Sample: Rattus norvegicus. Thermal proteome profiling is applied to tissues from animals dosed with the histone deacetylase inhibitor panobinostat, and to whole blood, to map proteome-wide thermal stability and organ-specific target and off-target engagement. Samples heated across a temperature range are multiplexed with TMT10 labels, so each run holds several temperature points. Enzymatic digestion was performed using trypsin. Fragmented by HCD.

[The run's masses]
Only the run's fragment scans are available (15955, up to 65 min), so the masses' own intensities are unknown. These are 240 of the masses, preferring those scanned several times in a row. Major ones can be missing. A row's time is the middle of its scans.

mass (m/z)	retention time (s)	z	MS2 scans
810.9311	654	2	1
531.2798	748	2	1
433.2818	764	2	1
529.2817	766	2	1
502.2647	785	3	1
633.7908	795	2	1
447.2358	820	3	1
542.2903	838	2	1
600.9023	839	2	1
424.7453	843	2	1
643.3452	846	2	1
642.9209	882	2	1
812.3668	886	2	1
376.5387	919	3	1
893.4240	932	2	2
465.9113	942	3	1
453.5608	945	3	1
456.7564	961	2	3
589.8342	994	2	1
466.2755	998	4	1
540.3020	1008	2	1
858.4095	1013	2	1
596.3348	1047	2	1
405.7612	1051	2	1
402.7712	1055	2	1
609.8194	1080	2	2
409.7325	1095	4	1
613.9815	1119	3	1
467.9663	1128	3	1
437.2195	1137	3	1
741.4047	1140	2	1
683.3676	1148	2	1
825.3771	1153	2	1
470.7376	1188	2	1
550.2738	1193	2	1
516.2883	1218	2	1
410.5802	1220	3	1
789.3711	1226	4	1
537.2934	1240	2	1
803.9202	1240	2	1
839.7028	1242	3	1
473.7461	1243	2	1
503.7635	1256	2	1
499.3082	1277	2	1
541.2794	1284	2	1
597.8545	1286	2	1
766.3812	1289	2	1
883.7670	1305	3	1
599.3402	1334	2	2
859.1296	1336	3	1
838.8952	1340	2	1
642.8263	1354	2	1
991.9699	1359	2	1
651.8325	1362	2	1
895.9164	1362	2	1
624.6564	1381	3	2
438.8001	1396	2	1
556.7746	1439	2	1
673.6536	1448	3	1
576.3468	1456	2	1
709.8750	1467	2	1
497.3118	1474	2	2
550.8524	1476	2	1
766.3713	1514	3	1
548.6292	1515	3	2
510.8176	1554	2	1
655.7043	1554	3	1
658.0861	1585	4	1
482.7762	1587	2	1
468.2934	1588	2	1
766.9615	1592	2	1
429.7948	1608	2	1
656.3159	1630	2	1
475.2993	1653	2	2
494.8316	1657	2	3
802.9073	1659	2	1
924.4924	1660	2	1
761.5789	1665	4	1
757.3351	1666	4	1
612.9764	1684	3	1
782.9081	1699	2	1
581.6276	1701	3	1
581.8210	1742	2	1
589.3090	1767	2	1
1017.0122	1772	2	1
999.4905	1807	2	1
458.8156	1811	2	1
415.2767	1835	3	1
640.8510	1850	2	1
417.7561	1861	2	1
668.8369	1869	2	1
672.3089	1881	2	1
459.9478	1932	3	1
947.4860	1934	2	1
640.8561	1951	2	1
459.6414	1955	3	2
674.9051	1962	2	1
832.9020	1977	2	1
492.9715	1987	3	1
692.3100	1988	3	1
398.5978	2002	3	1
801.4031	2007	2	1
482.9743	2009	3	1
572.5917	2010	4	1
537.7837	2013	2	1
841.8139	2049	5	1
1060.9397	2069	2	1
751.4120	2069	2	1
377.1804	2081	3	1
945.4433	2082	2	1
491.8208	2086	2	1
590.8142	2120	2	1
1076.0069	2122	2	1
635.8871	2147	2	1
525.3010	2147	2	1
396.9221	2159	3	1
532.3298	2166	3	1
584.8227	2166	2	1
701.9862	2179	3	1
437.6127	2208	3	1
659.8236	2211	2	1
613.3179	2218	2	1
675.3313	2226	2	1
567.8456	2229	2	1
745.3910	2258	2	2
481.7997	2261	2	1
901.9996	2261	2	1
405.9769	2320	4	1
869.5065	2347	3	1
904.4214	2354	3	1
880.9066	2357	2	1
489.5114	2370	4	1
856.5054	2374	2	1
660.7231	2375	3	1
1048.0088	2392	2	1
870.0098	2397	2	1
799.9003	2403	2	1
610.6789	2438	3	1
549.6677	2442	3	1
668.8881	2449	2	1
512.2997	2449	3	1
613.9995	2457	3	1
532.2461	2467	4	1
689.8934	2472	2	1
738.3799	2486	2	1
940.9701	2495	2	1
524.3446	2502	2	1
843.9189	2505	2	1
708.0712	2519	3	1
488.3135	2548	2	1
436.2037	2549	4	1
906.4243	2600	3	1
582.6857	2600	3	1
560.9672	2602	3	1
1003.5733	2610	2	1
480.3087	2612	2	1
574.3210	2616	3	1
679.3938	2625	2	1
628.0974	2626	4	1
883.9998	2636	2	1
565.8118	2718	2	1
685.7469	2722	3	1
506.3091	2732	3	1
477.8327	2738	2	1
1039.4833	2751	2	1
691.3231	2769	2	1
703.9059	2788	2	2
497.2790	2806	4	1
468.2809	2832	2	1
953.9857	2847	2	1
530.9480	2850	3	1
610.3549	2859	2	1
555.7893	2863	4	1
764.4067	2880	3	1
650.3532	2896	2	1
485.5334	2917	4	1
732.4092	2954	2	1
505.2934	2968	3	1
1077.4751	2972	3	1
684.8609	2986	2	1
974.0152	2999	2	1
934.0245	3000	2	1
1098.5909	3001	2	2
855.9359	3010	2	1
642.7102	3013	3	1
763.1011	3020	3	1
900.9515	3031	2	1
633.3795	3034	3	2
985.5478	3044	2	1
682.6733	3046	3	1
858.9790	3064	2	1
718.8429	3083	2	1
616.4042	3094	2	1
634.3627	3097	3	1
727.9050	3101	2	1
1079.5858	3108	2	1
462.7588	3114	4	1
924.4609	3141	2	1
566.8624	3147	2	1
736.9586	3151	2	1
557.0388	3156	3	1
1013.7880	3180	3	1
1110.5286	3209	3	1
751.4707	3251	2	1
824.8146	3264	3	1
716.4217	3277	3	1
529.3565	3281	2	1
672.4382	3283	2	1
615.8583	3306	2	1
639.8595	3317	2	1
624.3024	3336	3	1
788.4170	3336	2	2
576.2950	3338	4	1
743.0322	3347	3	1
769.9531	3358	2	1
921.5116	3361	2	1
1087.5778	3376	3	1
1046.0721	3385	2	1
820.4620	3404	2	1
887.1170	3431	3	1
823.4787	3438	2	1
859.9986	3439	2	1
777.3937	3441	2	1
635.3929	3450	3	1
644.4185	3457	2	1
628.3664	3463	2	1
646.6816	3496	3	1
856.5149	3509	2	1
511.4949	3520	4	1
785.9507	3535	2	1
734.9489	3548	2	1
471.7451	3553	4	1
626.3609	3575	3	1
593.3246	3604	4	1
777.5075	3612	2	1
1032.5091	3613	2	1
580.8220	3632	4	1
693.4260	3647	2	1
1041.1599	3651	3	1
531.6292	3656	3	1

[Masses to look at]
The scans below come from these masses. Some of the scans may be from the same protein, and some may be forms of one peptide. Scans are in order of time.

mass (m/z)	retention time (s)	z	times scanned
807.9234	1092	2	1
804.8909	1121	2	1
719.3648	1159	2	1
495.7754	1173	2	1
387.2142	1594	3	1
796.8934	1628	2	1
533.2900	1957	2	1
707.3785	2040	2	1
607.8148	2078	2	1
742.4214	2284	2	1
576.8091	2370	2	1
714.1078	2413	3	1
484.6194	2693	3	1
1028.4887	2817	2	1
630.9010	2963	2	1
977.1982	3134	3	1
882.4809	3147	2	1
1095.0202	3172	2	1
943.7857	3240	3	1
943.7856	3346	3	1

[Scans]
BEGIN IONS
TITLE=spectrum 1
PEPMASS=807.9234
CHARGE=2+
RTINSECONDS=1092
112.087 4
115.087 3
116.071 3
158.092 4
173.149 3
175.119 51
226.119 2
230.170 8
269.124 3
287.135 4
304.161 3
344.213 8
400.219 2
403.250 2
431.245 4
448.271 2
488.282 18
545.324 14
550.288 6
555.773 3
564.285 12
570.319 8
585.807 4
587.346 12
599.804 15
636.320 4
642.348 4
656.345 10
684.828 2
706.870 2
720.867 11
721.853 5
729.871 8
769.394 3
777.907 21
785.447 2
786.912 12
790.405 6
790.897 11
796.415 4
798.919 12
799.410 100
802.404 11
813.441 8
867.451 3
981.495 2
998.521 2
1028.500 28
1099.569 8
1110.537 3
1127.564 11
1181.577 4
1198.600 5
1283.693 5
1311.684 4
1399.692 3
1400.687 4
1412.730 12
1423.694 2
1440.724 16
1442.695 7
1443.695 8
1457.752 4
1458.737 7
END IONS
Peak annotations: y1 +R 175.119 | y2 +E 304.161 | y4 +AL 488.282 | y7 +ANE 802.404 | y9 +PE 1028.500 | y11^2 +SR 636.320 | b1 +(+229.16)-N 344.213 | b2 +S 431.245 | b3 +R 587.346 | b5 +PE 813.441 | b7 +AN 998.521 | b8 +E 1127.564 | b8^2 564.285 | b9 +A 1198.600 | b9^2 599.804 | b10 +L 1311.684 | b10^2 656.345 | b11 +E 1440.724 | b11^2 720.867 | y1-17 158.092 | y2-17 287.135 | y3-17 400.219 | b3-17 570.319 | b5-17 796.415 | b6-17 867.451 | b7-17 981.495 | b8-17 1110.537 | b8-17^2 555.773 | b9-17 1181.577 | b11-17 1423.694 | a2 403.250 | a5 785.447 | a8 1099.569 | a10 1283.693 | a11 1412.730 | precursor-18^2 798.919 | precursor-17^2 799.410 | immonium R-17 112.087 | cleaved tag 230.170
Candidates: {"(+229.16)-NSRPEANEALER": "99%"}
From: Chloride intracellular channel protein 4 (Clic4, Q9Z0W7)

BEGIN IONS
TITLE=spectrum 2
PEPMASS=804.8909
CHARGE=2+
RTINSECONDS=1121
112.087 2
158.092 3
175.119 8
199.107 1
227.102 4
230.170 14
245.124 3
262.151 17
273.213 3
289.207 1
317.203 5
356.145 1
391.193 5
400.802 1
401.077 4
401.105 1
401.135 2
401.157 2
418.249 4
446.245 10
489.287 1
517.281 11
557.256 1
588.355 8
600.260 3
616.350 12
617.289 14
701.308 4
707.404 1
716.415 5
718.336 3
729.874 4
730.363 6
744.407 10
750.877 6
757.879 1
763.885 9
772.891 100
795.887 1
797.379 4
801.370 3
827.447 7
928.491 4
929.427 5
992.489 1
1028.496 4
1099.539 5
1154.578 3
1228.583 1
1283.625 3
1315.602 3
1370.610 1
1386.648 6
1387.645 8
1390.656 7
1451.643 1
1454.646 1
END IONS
Peak annotations: y1 +R 175.119 | y2 +S 262.151 | y3 +E 391.193 | y5 +PE 617.289 | y6 +T 718.336 | b1 +(+229.16)-S 317.203 | b2 +E 446.245 | b3 +A 517.281 | b4 +V 616.350 | b5 +Q 744.407 | b7 +M(+15.99)T 992.489 | y1-17 158.092 | y2-17 245.124 | y5-17 600.260 | y6-17 701.308 | y7-64 801.370 | y8-64 929.427 | y9-64 1028.496 | y10-64 1099.539 | y11-64 1228.583 | b6-64 827.447 | b7-64 928.491 | b10-64 1283.625 | a1 289.207 | a2 418.249 | a3 489.287 | a4 588.355 | a5 716.415 | precursor-64^2 772.891 | precursor-18^2 795.887 | internal-PEE 356.145 | immonium R-17 112.087 | cleaved tag 230.170
Candidates: {"(+229.16)-SEAVQM(+15.99)TPEESR": "99%"}
From: Apolipoprotein B receptor (Apobr, A0A0G2K7M4)

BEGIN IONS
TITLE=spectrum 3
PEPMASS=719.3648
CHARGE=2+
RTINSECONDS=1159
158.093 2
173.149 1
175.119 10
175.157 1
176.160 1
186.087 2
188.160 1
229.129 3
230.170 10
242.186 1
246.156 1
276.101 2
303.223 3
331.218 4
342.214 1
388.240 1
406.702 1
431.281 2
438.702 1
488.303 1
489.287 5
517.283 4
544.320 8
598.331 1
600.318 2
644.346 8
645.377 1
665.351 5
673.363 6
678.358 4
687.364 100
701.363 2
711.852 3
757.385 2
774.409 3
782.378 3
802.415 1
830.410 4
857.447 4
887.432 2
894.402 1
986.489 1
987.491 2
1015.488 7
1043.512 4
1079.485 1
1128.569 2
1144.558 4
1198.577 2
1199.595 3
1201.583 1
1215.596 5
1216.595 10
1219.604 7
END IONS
Peak annotations: y1 +R 175.119 | y2 +A 246.156 | y5 +GQI 544.320 | y6 +E 673.363 | y7 +T 774.409 | b1 +(+229.16)-T 331.218 | b2 +G 388.240 | b3 +E 517.283 | b6 +M(+15.99)TE 894.402 | b8 +GQ 1079.485 | y1-17 158.093 | y2-17 229.129 | y3-17 342.214 | y7-17 757.385 | y8-64 857.447 | y9-64 986.489 | y10-64 1043.512 | b4-64 600.318 | b5-64 701.363 | b6-64 830.410 | b7-64 887.432 | b8-64 1015.488 | b9-64 1128.569 | a1 303.223 | a3 489.287 | precursor-64^2 687.364 | cleaved tag 230.170
Candidates: {"(+229.16)-TGEM(+15.99)TEGQIAR": "99%"}
From: Apolipoprotein B receptor (Apobr, A0A0G2K7M4)

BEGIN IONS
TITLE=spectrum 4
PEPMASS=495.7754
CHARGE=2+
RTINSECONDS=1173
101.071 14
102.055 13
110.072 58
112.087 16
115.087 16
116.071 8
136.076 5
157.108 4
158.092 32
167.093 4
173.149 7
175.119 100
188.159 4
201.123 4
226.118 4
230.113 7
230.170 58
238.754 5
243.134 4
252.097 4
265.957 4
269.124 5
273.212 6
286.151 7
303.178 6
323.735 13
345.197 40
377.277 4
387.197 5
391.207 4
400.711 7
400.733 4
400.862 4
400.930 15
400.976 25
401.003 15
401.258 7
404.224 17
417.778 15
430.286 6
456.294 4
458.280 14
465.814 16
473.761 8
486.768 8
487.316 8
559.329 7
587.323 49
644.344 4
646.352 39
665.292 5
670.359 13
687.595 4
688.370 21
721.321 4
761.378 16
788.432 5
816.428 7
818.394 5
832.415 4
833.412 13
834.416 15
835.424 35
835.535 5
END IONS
Peak annotations: y1 +R 175.119 | y3 +GA 303.178 | y4 +T 404.224 | y6 +LE 646.352 | b1 +(+229.16)-D 345.197 | b2 +L 458.280 | b3 +E 587.323 | b4 +T 688.370 | b6 +GA 816.428 | y1-18 157.108 | y1-17 158.092 | y3-17 286.151 | y4-17 387.197 | b4-18 670.359 | a2 430.286 | a3 559.329 | a6 788.432 | precursor-18^2 486.768 | internal-TGA 230.113 | internal-LE 243.134 | immonium E 102.055 | immonium R-17 112.087 | cleaved tag 230.170
Candidates: {"(+229.16)-DLETGAR": "90%"}
From: AT-rich interaction domain 1B (Arid1b, A0ABK0M6J6)

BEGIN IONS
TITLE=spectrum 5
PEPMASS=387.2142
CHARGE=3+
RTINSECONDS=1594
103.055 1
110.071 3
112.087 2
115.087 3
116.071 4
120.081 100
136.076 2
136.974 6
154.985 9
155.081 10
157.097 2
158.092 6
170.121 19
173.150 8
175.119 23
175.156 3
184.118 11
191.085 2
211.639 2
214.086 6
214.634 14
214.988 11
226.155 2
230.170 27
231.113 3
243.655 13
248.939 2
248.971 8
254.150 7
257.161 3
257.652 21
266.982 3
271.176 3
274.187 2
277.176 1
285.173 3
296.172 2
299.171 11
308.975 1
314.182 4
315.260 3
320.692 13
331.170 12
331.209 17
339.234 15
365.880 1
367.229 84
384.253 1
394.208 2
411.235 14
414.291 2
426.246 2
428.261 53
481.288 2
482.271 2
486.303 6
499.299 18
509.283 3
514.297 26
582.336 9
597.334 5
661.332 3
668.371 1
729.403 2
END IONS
Peak annotations: y1 +R 175.119 | y2 +V 274.187 | y3 +G 331.209 | y4 +P 428.261 | y4^2 214.634 | y5 +A 499.299 | b1 +(+229.16)-H 367.229 | b1^2 184.118 | b2 +F 514.297 | b2^2 257.652 | b3 +M(+15.99) 661.332 | b3^2 331.170 | y1-17 158.092 | y2-17 257.161 | y3-17 314.182 | y4-17 411.235 | y5-17 482.271 | y6-64 582.336 | y7-64 729.403 | b3-64 597.334 | b4-64 668.371 | a1 339.234 | a2 486.303 | precursor-64^3 365.880 | internal-PG 155.081 | internal-GV 157.097 | internal-PGV 254.150 | immonium H 110.071 | immonium R-17 112.087 | immonium F 120.081 | cleaved tag 230.170
Candidates: {"(+229.16)-HFM(+15.99)APGVR": "99%"}
From: Acyl-coenzyme A thioesterase 1 (Acot1, O88267) (or a close relative)

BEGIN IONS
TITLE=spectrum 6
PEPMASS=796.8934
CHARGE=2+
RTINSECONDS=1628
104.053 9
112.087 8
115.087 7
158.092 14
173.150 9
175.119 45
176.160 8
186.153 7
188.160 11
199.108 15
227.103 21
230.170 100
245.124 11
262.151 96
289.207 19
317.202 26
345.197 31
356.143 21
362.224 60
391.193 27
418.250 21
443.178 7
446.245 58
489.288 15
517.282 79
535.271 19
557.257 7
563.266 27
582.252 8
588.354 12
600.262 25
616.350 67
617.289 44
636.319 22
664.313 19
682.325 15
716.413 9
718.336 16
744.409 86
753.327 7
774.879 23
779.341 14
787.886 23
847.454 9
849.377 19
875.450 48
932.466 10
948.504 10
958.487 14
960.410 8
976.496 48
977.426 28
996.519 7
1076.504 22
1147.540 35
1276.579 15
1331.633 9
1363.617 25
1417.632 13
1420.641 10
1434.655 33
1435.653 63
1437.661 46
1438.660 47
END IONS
Compared with scan 2, this peptide measures about 15.99 Da lighter. The peaks in common include that scan's b3, b4, b5, y1, y2, y3, y5 and y6. Moved by the same mass: scan 2's b7 to 976.496.
Peak annotations: y1 +R 175.119 | y2 +S 262.151 | y3 +E 391.193 | y5 +PE 617.289 | y6 +T 718.336 | y7 +M 849.377 | y8 +Q 977.426 | y9 +V 1076.504 | y10 +A 1147.540 | y11 +E 1276.579 | b1 +(+229.16)-S 317.202 | b2 +E 446.245 | b3 +A 517.282 | b4 +V 616.350 | b5 +Q 744.409 | b6 +M 875.450 | b7 +T 976.496 | b10 +PEE 1331.633 | y1-17 158.092 | y2-17 245.124 | y5-17 600.262 | y8-17 960.410 | b7-18 958.487 | a1 289.207 | a2 418.250 | a3 489.288 | a4 588.354 | a5 716.413 | a6 847.454 | a7 948.504 | precursor-18^2 787.886 | internal-TP 199.108 | internal-PE 227.103 | internal-PEE 356.143 | internal-PEES 443.178 | immonium M 104.053 | immonium R-17 112.087 | cleaved tag 230.170
Candidates: {"(+229.16)-SEAVQMTPEESR": "99%"}
From: Apolipoprotein B receptor (Apobr, A0A0G2K7M4)

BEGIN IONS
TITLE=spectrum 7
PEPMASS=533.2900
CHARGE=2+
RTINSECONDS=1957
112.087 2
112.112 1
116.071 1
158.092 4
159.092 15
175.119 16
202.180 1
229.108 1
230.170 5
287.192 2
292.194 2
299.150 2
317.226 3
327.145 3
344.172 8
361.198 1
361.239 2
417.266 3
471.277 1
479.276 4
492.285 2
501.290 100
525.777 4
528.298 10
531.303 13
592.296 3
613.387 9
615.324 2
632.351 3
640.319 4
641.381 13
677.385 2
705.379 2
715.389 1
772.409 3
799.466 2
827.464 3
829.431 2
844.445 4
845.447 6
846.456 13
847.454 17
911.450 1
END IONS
Peak annotations: y1 +R 175.119 | y2 +W 361.198 | y4 +GI 531.303 | y5 +T 632.351 | b1 +(+229.16)-G 287.192 | b4 +M(+15.99)TG 592.296 | b5 +I 705.379 | y1-17 158.092 | y2-17 344.172 | y5-17 615.324 | y6-64 715.389 | b3-64 471.277 | b4-64 528.298 | b5-64 641.381 | b6-64 827.464 | a5 677.385 | precursor-64^2 501.290 | immonium R-17 112.087 | immonium W 159.092 | cleaved tag 230.170
Candidates: {"(+229.16)-GM(+15.99)TGIWR": "99%"}
From: Chloride intracellular channel protein 4 (Clic4, Q9Z0W7)

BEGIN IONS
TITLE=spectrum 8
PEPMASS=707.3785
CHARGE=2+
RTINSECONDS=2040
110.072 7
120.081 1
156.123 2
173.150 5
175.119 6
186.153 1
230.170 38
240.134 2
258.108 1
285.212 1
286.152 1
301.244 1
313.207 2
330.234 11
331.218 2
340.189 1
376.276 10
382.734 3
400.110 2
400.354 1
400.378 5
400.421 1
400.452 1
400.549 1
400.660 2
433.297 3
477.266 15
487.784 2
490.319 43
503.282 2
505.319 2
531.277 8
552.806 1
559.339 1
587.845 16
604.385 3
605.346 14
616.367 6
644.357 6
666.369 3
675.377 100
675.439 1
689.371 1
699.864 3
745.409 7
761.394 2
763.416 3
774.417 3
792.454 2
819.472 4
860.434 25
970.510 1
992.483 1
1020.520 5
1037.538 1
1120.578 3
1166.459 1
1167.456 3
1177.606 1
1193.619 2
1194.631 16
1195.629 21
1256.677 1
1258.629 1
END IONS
Peak annotations: none made
Candidates: unassigned

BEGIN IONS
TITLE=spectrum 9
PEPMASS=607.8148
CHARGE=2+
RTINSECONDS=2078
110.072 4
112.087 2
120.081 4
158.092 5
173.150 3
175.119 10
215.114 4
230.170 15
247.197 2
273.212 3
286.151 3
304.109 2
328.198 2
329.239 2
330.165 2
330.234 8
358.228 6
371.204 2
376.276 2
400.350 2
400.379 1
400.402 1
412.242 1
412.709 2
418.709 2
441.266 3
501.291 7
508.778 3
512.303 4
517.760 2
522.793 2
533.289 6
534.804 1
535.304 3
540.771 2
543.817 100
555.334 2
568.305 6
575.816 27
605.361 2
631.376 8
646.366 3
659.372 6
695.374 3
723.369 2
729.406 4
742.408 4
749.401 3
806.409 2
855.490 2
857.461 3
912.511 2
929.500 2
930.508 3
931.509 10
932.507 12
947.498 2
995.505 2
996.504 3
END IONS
Peak annotations: y1 +R 175.119 | b1 +(+229.16)-Q 358.228 | b4 +M(+15.99)AF 723.369 | y1-17 158.092 | y2-17 215.114 | y3-17 328.198 | y6-64 646.366 | b2-64 441.266 | b3-64 512.303 | b4-64 659.372 | b5-64 806.409 | a1 330.234 | a4 695.374 | precursor-64^2 575.816 | immonium R-17 112.087 | immonium F 120.081 | cleaved tag 230.170
Candidates: {"(+229.16)-QM(+15.99)AFM(+15.99)LGR": "90%"}
From: 26S proteasome non-ATPase regulatory subunit 2 (Psmd2, Q4FZT9)

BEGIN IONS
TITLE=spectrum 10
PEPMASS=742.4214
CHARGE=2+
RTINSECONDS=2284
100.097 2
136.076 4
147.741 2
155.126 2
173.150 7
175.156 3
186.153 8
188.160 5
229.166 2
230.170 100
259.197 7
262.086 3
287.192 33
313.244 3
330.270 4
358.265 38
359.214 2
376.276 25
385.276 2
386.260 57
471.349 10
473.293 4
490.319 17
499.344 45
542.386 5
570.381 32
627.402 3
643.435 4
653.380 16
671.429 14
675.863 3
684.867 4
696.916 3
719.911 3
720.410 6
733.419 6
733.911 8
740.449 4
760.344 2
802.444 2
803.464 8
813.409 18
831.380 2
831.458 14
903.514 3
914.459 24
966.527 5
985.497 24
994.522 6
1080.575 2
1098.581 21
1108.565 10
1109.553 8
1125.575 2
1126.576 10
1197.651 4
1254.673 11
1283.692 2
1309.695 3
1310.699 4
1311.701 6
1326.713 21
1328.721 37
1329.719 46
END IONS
Peak annotations: y1 +K(+229.16) 376.276 | y2 +N 490.319 | y3 +Y 653.380 | y4 +C(+57.02) 813.409 | y5 +T 914.459 | y6 +A 985.497 | y7 +L 1098.581 | y8 +V 1197.651 | b1 +(+229.16)-G 287.192 | b2 +V 386.260 | b3 +L 499.344 | b4 +A 570.381 | b5 +T 671.429 | b6 +C(+57.02) 831.458 | b7 +Y 994.522 | b8 +N 1108.565 | y2-17 473.293 | y7-18 1080.575 | a1 259.197 | a2 358.265 | a3 471.349 | a4 542.386 | a5 643.435 | a6 803.464 | a7 966.527 | precursor-18^2 733.419 | precursor-17^2 733.911 | internal-TC(+57.02) 262.086 | immonium Y 136.076 | cleaved tag 230.170
Candidates: {"(+229.16)-GVLATC(+57.02)YNK(+229.16)": "99%"}
From: EARP and GARP complex-interacting protein 1 (Eipr1, Q5PPK9)

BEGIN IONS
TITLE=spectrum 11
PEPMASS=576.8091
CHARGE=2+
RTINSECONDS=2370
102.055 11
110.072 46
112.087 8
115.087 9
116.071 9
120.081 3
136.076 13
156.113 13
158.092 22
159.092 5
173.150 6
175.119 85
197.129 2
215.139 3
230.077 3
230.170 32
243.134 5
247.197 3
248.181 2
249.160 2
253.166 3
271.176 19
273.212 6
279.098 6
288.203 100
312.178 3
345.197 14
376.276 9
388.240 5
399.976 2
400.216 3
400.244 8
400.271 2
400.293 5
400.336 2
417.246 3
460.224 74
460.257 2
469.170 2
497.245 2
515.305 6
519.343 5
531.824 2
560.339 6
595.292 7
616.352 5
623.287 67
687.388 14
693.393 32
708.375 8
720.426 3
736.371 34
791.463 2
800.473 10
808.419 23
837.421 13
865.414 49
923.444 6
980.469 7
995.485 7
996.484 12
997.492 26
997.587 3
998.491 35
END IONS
Peak annotations: y1 +R 175.119 | y2 +L 288.203 | y3 +E 417.246 | y5 +YI 693.393 | y6 +D 808.419 | b1 +(+229.16)-D 345.197 | b2 +D 460.224 | b3 +Y 623.287 | b4 +I 736.371 | b5 +E 865.414 | y1-17 158.092 | y2-17 271.176 | y3-17 400.216 | a3 595.292 | a4 708.375 | a5 837.421 | internal-IE-28 215.139 | internal-IE 243.134 | internal-DY 279.098 | immonium E 102.055 | immonium R-17 112.087 | immonium Y 136.076 | cleaved tag 230.170
Candidates: {"(+229.16)-DDYIELR": "99%"}
From: Decapping mRNA 2 (Dcp2, A0A096MK19)

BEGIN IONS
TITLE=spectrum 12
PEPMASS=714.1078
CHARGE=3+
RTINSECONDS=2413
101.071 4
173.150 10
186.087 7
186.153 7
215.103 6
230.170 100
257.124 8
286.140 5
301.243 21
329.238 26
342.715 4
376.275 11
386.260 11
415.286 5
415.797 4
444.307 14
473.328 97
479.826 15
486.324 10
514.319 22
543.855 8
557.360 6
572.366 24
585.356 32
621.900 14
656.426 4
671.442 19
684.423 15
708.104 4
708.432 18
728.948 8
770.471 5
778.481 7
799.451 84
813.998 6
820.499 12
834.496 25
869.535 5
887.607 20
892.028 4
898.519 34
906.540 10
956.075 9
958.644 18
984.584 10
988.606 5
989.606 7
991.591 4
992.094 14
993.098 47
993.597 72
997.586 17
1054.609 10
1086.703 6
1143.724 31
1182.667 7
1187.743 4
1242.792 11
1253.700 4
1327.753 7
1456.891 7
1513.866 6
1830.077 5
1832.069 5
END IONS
Peak annotations: y1 +K(+229.16) 376.275 | y2 +P 473.328 | y3^2 +K(+229.16) 415.797 | y4 +G 887.607 | y4^2 444.307 | y5 +A 958.644 | y5^2 479.826 | y6 +Q 1086.703 | y6^2 543.855 | y7 +G 1143.724 | y7^2 572.366 | y8 +V 1242.792 | y8^2 621.900 | y10 +DV 1456.891 | y10^2 728.948 | y11^2 +V 778.481 | y12^2 +A 813.998 | y14^2 +GQ 906.540 | b1 +(+229.16)-V 329.238 | b2 +G 386.260 | b3 +Q 514.319 | b4 +A 585.356 | b5 +V 684.423 | b6 +D 799.451 | b7 +V 898.519 | b8 +V 997.586 | b9 +G 1054.609 | b10 +Q 1182.667 | b11 +A 1253.700 | b13^2 +GK(+229.16) 834.496 | a1 301.243 | a3 486.324 | a4 557.360 | a5 656.426 | precursor-18^3 708.104 | precursor-17^3 708.432 | internal-GQ 186.087 | internal-VD 215.103 | internal-GQA 257.124 | internal-AVD 286.140 | internal-GK(+229.16) 415.286 | immonium Q 101.071 | cleaved tag 230.170
Candidates: {"(+229.16)-VGQAVDVVGQAGK(+229.16)PK(+229.16)": "99%"}
From: 26S proteasome non-ATPase regulatory subunit 2 (Psmd2, Q4FZT9)

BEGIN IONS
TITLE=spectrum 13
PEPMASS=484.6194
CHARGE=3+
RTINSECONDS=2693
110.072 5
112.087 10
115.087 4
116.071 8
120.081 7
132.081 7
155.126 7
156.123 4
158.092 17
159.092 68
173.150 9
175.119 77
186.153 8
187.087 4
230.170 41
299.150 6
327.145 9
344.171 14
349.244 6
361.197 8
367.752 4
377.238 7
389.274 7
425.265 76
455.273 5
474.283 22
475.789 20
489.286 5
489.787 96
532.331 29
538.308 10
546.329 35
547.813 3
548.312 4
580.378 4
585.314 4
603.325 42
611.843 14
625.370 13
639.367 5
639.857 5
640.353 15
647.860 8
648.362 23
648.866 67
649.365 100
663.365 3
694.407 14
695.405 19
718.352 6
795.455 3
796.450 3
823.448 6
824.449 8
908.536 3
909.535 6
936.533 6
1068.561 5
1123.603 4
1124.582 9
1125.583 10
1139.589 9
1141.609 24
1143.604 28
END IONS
Peak annotations: y1 +R 175.119 | y2 +W 361.197 | y3 +L 474.283 | y4 +E 603.325 | y5 +D 718.352 | y6^2 +K(+229.16) 538.308 | b1 +(+229.16)-F 377.238 | b2^2 +K(+229.16) 367.752 | b3^2 +D 425.265 | b4^2 +E 489.787 | b5^2 +L 546.329 | b6^2 +W 639.367 | y1-17 158.092 | y2-17 344.171 | y4-18 585.314 | a1 349.244 | immonium R-17 112.087 | immonium F 120.081 | immonium W 159.092 | cleaved tag 230.170
Candidates: {"(+229.16)-FK(+229.16)DELWR": "99%"}
From: Ribosomal oxygenase 2 (Riox2, Q8CFC1)

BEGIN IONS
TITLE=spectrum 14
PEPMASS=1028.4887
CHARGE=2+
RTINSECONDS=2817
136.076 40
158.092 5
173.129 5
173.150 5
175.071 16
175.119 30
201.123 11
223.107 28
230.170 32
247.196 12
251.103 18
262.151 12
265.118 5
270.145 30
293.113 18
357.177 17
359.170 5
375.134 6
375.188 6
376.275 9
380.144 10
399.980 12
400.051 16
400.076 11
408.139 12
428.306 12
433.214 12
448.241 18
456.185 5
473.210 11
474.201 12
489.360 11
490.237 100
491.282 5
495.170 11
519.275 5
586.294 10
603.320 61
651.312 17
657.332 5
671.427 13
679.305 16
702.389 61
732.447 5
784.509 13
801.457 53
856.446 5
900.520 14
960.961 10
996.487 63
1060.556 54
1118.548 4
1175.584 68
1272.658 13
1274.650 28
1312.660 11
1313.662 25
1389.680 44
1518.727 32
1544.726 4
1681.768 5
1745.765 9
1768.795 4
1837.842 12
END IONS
Peak annotations: y1 +R 175.119 | y2 +S 262.151 | y4 +GN 433.214 | y5 +G 490.237 | y6 +I 603.320 | y7 +V 702.389 | y8 +V 801.457 | y9 +V 900.520 | y10 +C(+57.02) 1060.556 | y11 +D 1175.584 | y12 +V 1274.650 | y13 +D 1389.680 | y14 +E 1518.727 | b2 +SS 175.071 | b4 +LS 375.188 | y1-17 158.092 | y3-17 359.170 | y5-17 473.210 | y6-17 586.294 | b3-18 270.145 | b4-18 357.177 | internal-SL-28 173.129 | internal-SL 201.123 | internal-SY-28 223.107 | internal-SY 251.103 | internal-YE-28 265.118 | internal-YE 293.113 | internal-VDC(+57.02) 375.134 | internal-SYE 380.144 | internal-YED 408.139 | internal-VDC(+57.02)V 474.201 | internal-SYED 495.170 | immonium Y 136.076
Candidates: {"SSLSYEDVDC(+57.02)VVVIGGNSR": "99%"}
From: Macrophage mannose receptor 1 (Mrc1, D3ZD31)

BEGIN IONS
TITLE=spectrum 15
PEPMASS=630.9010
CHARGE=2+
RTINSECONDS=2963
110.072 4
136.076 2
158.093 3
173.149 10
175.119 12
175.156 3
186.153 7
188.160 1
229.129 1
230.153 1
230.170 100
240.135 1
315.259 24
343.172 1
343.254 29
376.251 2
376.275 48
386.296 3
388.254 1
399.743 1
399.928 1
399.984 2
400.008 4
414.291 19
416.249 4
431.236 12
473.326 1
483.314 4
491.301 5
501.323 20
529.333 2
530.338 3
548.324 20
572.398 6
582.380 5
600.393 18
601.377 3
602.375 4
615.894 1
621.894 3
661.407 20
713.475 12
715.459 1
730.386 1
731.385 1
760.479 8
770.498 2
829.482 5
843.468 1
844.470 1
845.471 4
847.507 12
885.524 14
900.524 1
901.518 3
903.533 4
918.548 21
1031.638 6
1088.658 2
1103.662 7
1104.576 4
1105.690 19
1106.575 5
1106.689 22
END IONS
Peak annotations: y1 +K(+229.16) 376.275 | y2 +D 491.301 | y3 +G 548.324 | y4 +L 661.407 | y5 +V 760.479 | y6 +S 847.507 | y7 +A 918.548 | b1 +(+229.16)-I 343.254 | b2 +A 414.291 | b3 +S 501.323 | b4 +V 600.393 | b5 +L 713.475 | b6 +G 770.498 | b7 +D 885.524 | y7-17 901.518 | b3-18 483.314 | b4-18 582.380 | a1 315.259 | a2 386.296 | a3 473.326 | a4 572.398 | precursor-18^2 621.894 | cleaved tag 230.170
Candidates: {"(+229.16)-IASVLGDK(+229.16)": "99%"}
From: Disco-interacting protein 2 homolog B (Dip2b, A0ABK0M0J6)

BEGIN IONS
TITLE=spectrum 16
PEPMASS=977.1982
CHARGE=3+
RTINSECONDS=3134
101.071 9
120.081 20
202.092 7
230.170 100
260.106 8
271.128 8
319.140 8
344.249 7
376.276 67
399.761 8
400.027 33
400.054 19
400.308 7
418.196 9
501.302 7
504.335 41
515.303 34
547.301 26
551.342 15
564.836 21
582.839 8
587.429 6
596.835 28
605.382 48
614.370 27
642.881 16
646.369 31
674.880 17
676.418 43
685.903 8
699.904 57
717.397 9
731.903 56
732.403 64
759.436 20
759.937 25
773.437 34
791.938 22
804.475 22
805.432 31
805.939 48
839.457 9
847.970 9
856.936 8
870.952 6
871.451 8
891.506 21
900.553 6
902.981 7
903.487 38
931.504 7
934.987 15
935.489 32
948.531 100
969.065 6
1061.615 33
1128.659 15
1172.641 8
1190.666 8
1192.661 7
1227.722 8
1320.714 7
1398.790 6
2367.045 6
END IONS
Peak annotations: y1 +K(+229.16) 376.276 | y2 +Q 504.335 | y3 +T 605.382 | y4 +A 676.418 | y5 +Q 804.475 | y6 +S 891.506 | y7 +G 948.531 | y8 +I 1061.615 | y10 +MQ 1320.714 | b5^2 547.301 | b6 +V 1192.661 | b6^2 596.835 | b7^2 +V 646.369 | b8^2 +G 674.880 | b9^2 +N 731.903 | b10^2 +F 805.432 | b11^2 +M 870.952 | b12^2 +Q 934.987 | y7-17 931.504 | y9-17 1172.641 | b4-64 900.553 | b6-64 1128.659 | b9-64 1398.790 | internal-MQ 260.106 | internal-GNF 319.140 | internal-K(+229.16)TEE 717.397 | immonium Q 101.071 | immonium F 120.081 | cleaved tag 230.170 | b9^2 isotope 732.403 | b10^2 isotope 805.939 | b11^2 isotope 871.451 | b12^2 isotope 935.489
Candidates: {"(+229.16)-M(+15.99)K(+229.16)TEEVVGNFMQIGSQATQK(+229.16)": "99%"}
From: Kynurenine formamidase (Afmid, M0RC77)

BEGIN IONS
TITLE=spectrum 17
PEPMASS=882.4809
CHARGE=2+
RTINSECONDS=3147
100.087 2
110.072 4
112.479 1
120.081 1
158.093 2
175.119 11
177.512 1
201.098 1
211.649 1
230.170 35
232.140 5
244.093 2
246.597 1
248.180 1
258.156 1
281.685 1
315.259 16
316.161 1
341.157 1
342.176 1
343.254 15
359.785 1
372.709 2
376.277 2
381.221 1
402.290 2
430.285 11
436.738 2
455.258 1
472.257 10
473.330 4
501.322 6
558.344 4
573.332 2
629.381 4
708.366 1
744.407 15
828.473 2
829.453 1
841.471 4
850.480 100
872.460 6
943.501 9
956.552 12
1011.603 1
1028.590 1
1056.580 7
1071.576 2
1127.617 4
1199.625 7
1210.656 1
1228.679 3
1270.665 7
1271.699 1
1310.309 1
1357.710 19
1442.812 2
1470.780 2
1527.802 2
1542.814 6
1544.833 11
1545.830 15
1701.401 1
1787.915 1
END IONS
Peak annotations: y1 +R 175.119 | y6 708.366 | b1 +(+229.16)-I 343.254 | b2 +S 430.285 | b3 +A 501.322 | b4 +G 558.344 | b5 +A 629.381 | b6 +D 744.407 | b7 +Q 872.460 | b8 +A 943.501 | b9 +L 1056.580 | b10 +A 1127.617 | b11 +T 1228.679 | b13 +LT 1442.812 | y1-17 158.093 | y2-64 258.156 | y5-64 573.332 | y9-64 956.552 | y10-64 1071.576 | y13-64 1270.665 | y14-64 1357.710 | b11-18 1210.656 | a1 315.259 | a2 402.290 | a3 473.330 | a9 1028.590 | precursor-64^2 850.480 | internal-GAD 244.093 | cleaved tag 230.170
Candidates: {"(+229.16)-ISAGADQALATLTM(+15.99)R": "99%"}
From: a variant or close relative of Tensin 1 (Tns1, A0A8I6A656)

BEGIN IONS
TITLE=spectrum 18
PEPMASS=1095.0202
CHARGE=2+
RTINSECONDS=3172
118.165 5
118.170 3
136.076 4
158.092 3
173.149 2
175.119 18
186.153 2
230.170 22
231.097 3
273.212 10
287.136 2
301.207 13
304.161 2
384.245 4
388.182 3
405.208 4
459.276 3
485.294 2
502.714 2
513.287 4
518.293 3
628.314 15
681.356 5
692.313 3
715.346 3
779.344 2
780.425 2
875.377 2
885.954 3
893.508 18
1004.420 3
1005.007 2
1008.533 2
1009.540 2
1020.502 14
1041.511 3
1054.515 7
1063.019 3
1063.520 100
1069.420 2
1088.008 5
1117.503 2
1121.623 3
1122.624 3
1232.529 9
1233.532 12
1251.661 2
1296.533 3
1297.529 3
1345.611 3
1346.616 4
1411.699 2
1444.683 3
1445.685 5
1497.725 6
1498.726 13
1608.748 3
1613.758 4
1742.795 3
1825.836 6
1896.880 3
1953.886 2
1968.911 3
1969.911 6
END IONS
Peak annotations: y1 +R 175.119 | y2 +E 304.161 | y3 +T 405.208 | y4 +I 518.293 | y5 +Y 681.356 | y6 +V 780.425 | y7 +L 893.508 | y8 +D 1008.533 | y9 +L 1121.623 | y12 +SC(+57.02)E 1497.725 | b1 +(+229.16)-A 301.207 | b4 +M(+15.99)ED 692.313 | b5 +S 779.344 | b9 1296.533 | y1-17 158.092 | y2-17 287.136 | y3-17 388.182 | b2-64 384.245 | b3-64 513.287 | b4-64 628.314 | b5-64 715.346 | b6-64 875.377 | b7-64 1004.420 | b8-64 1117.503 | b9-64 1232.529 | b10-64 1345.611 | b11-64 1444.683 | a1 273.212 | precursor-64^2 1063.019 | immonium Y 136.076 | cleaved tag 230.170 | y8 isotope 1009.540 | y9 isotope 1122.624 | b9-64 isotope 1233.532 | b9 isotope 1297.529 | b10-64 isotope 1346.616
Candidates: {"(+229.16)-AM(+15.99)EDSC(+57.02)ELDLVYITER": "99%"}
From: Tensin 1 (Tns1, A0A8I6A656)

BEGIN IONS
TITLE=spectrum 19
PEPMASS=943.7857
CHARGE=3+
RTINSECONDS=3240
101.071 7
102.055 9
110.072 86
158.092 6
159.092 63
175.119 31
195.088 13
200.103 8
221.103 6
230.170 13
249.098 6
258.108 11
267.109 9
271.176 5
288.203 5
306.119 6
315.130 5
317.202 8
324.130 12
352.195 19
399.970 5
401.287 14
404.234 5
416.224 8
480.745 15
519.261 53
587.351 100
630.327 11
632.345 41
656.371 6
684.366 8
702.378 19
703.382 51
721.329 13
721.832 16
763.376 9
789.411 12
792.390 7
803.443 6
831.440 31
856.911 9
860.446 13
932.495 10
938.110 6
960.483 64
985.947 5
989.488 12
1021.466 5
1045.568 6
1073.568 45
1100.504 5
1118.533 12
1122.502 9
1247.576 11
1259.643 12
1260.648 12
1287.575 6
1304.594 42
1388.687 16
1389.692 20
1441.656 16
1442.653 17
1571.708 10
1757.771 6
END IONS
Peak annotations: y1 +R 175.119 | y2 +L 288.203 | y3 +L 401.287 | y5 +GE 587.351 | y6 +N(+0.98) 702.378 | y7 +S 789.411 | y8 +A 860.446 | y9 +E 989.488 | y10 +E 1118.533 | y11 +E 1247.576 | y12 +G 1304.594 | y13 +H 1441.656 | y13^2 721.329 | b1 +(+229.16)-S 317.202 | b2 +S 404.234 | b3 +D 519.261 | b4 +I 632.345 | b5 +A 703.382 | b6 +Q 831.440 | b7 +E 960.483 | b8 +L 1073.568 | b9 +W 1259.643 | b10 +E 1388.687 | b11^2 +H 763.376 | y1-17 158.092 | y2-17 271.176 | y6-18 684.366 | y12-17 1287.575 | a6 803.443 | a7 932.495 | a8 1045.568 | precursor-17^3 938.110 | internal-HG 195.088 | internal-AQ 200.103 | internal-EH-18 249.098 | internal-QE 258.108 | internal-EH 267.109 | internal-EHG-18 306.119 | internal-EHG 324.130 | immonium Q 101.071 | immonium E 102.055 | immonium H 110.072 | immonium W 159.092 | cleaved tag 230.170 | y13^2 isotope 721.832 | b9 isotope 1260.648 | b10 isotope 1389.692 | y13 isotope 1442.653
Candidates: {"(+229.16)-SSDIAQELWEHGEEEASN(+0.98)GELLR": "99%"}
From: Apolipoprotein B receptor (Apobr, A0A0G2K7M4)

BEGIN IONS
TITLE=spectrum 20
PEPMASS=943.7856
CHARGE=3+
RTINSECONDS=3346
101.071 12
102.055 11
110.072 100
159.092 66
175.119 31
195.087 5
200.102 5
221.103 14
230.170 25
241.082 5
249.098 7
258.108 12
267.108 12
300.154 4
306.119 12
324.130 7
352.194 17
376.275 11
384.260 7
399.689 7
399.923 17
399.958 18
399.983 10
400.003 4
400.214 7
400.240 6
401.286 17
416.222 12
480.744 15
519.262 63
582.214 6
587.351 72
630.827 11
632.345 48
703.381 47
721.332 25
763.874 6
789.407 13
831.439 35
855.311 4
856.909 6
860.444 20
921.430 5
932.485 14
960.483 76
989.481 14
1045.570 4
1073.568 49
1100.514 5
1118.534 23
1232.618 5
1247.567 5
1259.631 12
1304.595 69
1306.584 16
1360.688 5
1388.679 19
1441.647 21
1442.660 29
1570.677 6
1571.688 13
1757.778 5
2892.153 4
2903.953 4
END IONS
The same precursor as scan 19, but 2 min later. The peaks in common include that scan's y7, y8, y9, y10, y11, y12, y13 and y13^2.
Peak annotations: y1 +R 175.119 | y3 +LL 401.286 | y5 +GE 587.351 | y7 +SN(+0.98) 789.407 | y8 +A 860.444 | y9 +E 989.481 | y10 +E 1118.534 | y11 +E 1247.567 | y12 +G 1304.595 | y13 +H 1441.647 | y13^2 721.332 | y14 +E 1570.677 | b3 +(+229.16)-SSD 519.262 | b4 +I 632.345 | b5 +A 703.381 | b6 +Q 831.439 | b7 +E 960.483 | b8 +L 1073.568 | b9 +W 1259.631 | b10 +E 1388.679 | y3-17 384.260 | y10-18 1100.514 | a7 932.485 | a8 1045.570 | a10 1360.688 | internal-HG 195.087 | internal-AQ 200.102 | internal-EH-18 249.098 | internal-QE 258.108 | internal-EH 267.108 | internal-DIA 300.154 | internal-EHG-18 306.119 | internal-EHG 324.130 | immonium Q 101.071 | immonium E 102.055 | immonium H 110.072 | immonium W 159.092 | cleaved tag 230.170 | y13 isotope 1442.660
Candidates: {"(+229.16)-SSDIAQELWEHGEEEASN(+0.98)GELLR": "98%"}
From: Apolipoprotein B receptor (Apobr, A0A0G2K7M4)

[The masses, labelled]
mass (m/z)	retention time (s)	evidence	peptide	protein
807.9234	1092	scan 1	(+229.16)-NSRPEANEALER	Clic4
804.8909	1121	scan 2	(+229.16)-SEAVQM(+15.99)TPEESR	Apobr
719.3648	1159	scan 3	(+229.16)-TGEM(+15.99)TEGQIAR	Apobr
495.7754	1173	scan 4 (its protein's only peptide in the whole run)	(+229.16)-DLETGAR	Arid1b (rests on one peptide)
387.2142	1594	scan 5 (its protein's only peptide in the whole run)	(+229.16)-HFM(+15.99)APGVR	Acot1 (or a close relative) (rests on one peptide)
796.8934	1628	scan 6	(+229.16)-SEAVQMTPEESR	Apobr
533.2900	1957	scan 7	(+229.16)-GM(+15.99)TGIWR	Clic4
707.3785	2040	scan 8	no label	-
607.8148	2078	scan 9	(+229.16)-QM(+15.99)AFM(+15.99)LGR	Psmd2
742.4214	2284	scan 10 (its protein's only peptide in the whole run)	(+229.16)-GVLATC(+57.02)YNK(+229.16)	Eipr1 (rests on one peptide)
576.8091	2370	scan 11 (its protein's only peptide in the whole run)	(+229.16)-DDYIELR	Dcp2 (rests on one peptide)
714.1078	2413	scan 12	(+229.16)-VGQAVDVVGQAGK(+229.16)PK(+229.16)	Psmd2
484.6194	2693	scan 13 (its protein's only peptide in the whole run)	(+229.16)-FK(+229.16)DELWR	Riox2 (rests on one peptide)
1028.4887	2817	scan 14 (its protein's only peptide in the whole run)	SSLSYEDVDC(+57.02)VVVIGGNSR	Mrc1 (rests on one peptide)
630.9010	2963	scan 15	(+229.16)-IASVLGDK(+229.16)	Dip2b
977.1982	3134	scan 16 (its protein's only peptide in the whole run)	(+229.16)-M(+15.99)K(+229.16)TEEVVGNFMQIGSQATQK(+229.16)	Afmid (rests on one peptide)
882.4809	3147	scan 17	(+229.16)-ISAGADQALATLTM(+15.99)R	a variant or close relative of Tns1
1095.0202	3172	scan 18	(+229.16)-AM(+15.99)EDSC(+57.02)ELDLVYITER	Tns1
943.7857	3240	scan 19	(+229.16)-SSDIAQELWEHGEEEASN(+0.98)GELLR	Apobr
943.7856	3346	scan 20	(+229.16)-SSDIAQELWEHGEEEASN(+0.98)GELLR	Apobr

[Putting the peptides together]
- Scans 1 and 7: 2 peptides of Chloride intracellular channel protein 4 (Clic4, Q9Z0W7). These scans cover residues 131-142 and 213-219 of its 253 residues.
- Scans 2, 3, 6, 19 and 20: 3 peptides of Apolipoprotein B receptor (Apobr, A0A0G2K7M4). These scans cover residues 189-211, 392-402 and 484-495 of its 1016 residues.
- Scans 9 and 12: 2 peptides of 26S proteasome non-ATPase regulatory subunit 2 (Psmd2, Q4FZT9). These scans cover residues 293-300 and 846-860 of its 908 residues.
- Scans 17 and 18: 2 peptides of Tensin 1 (Tns1, A0A8I6A656) or of its close relatives.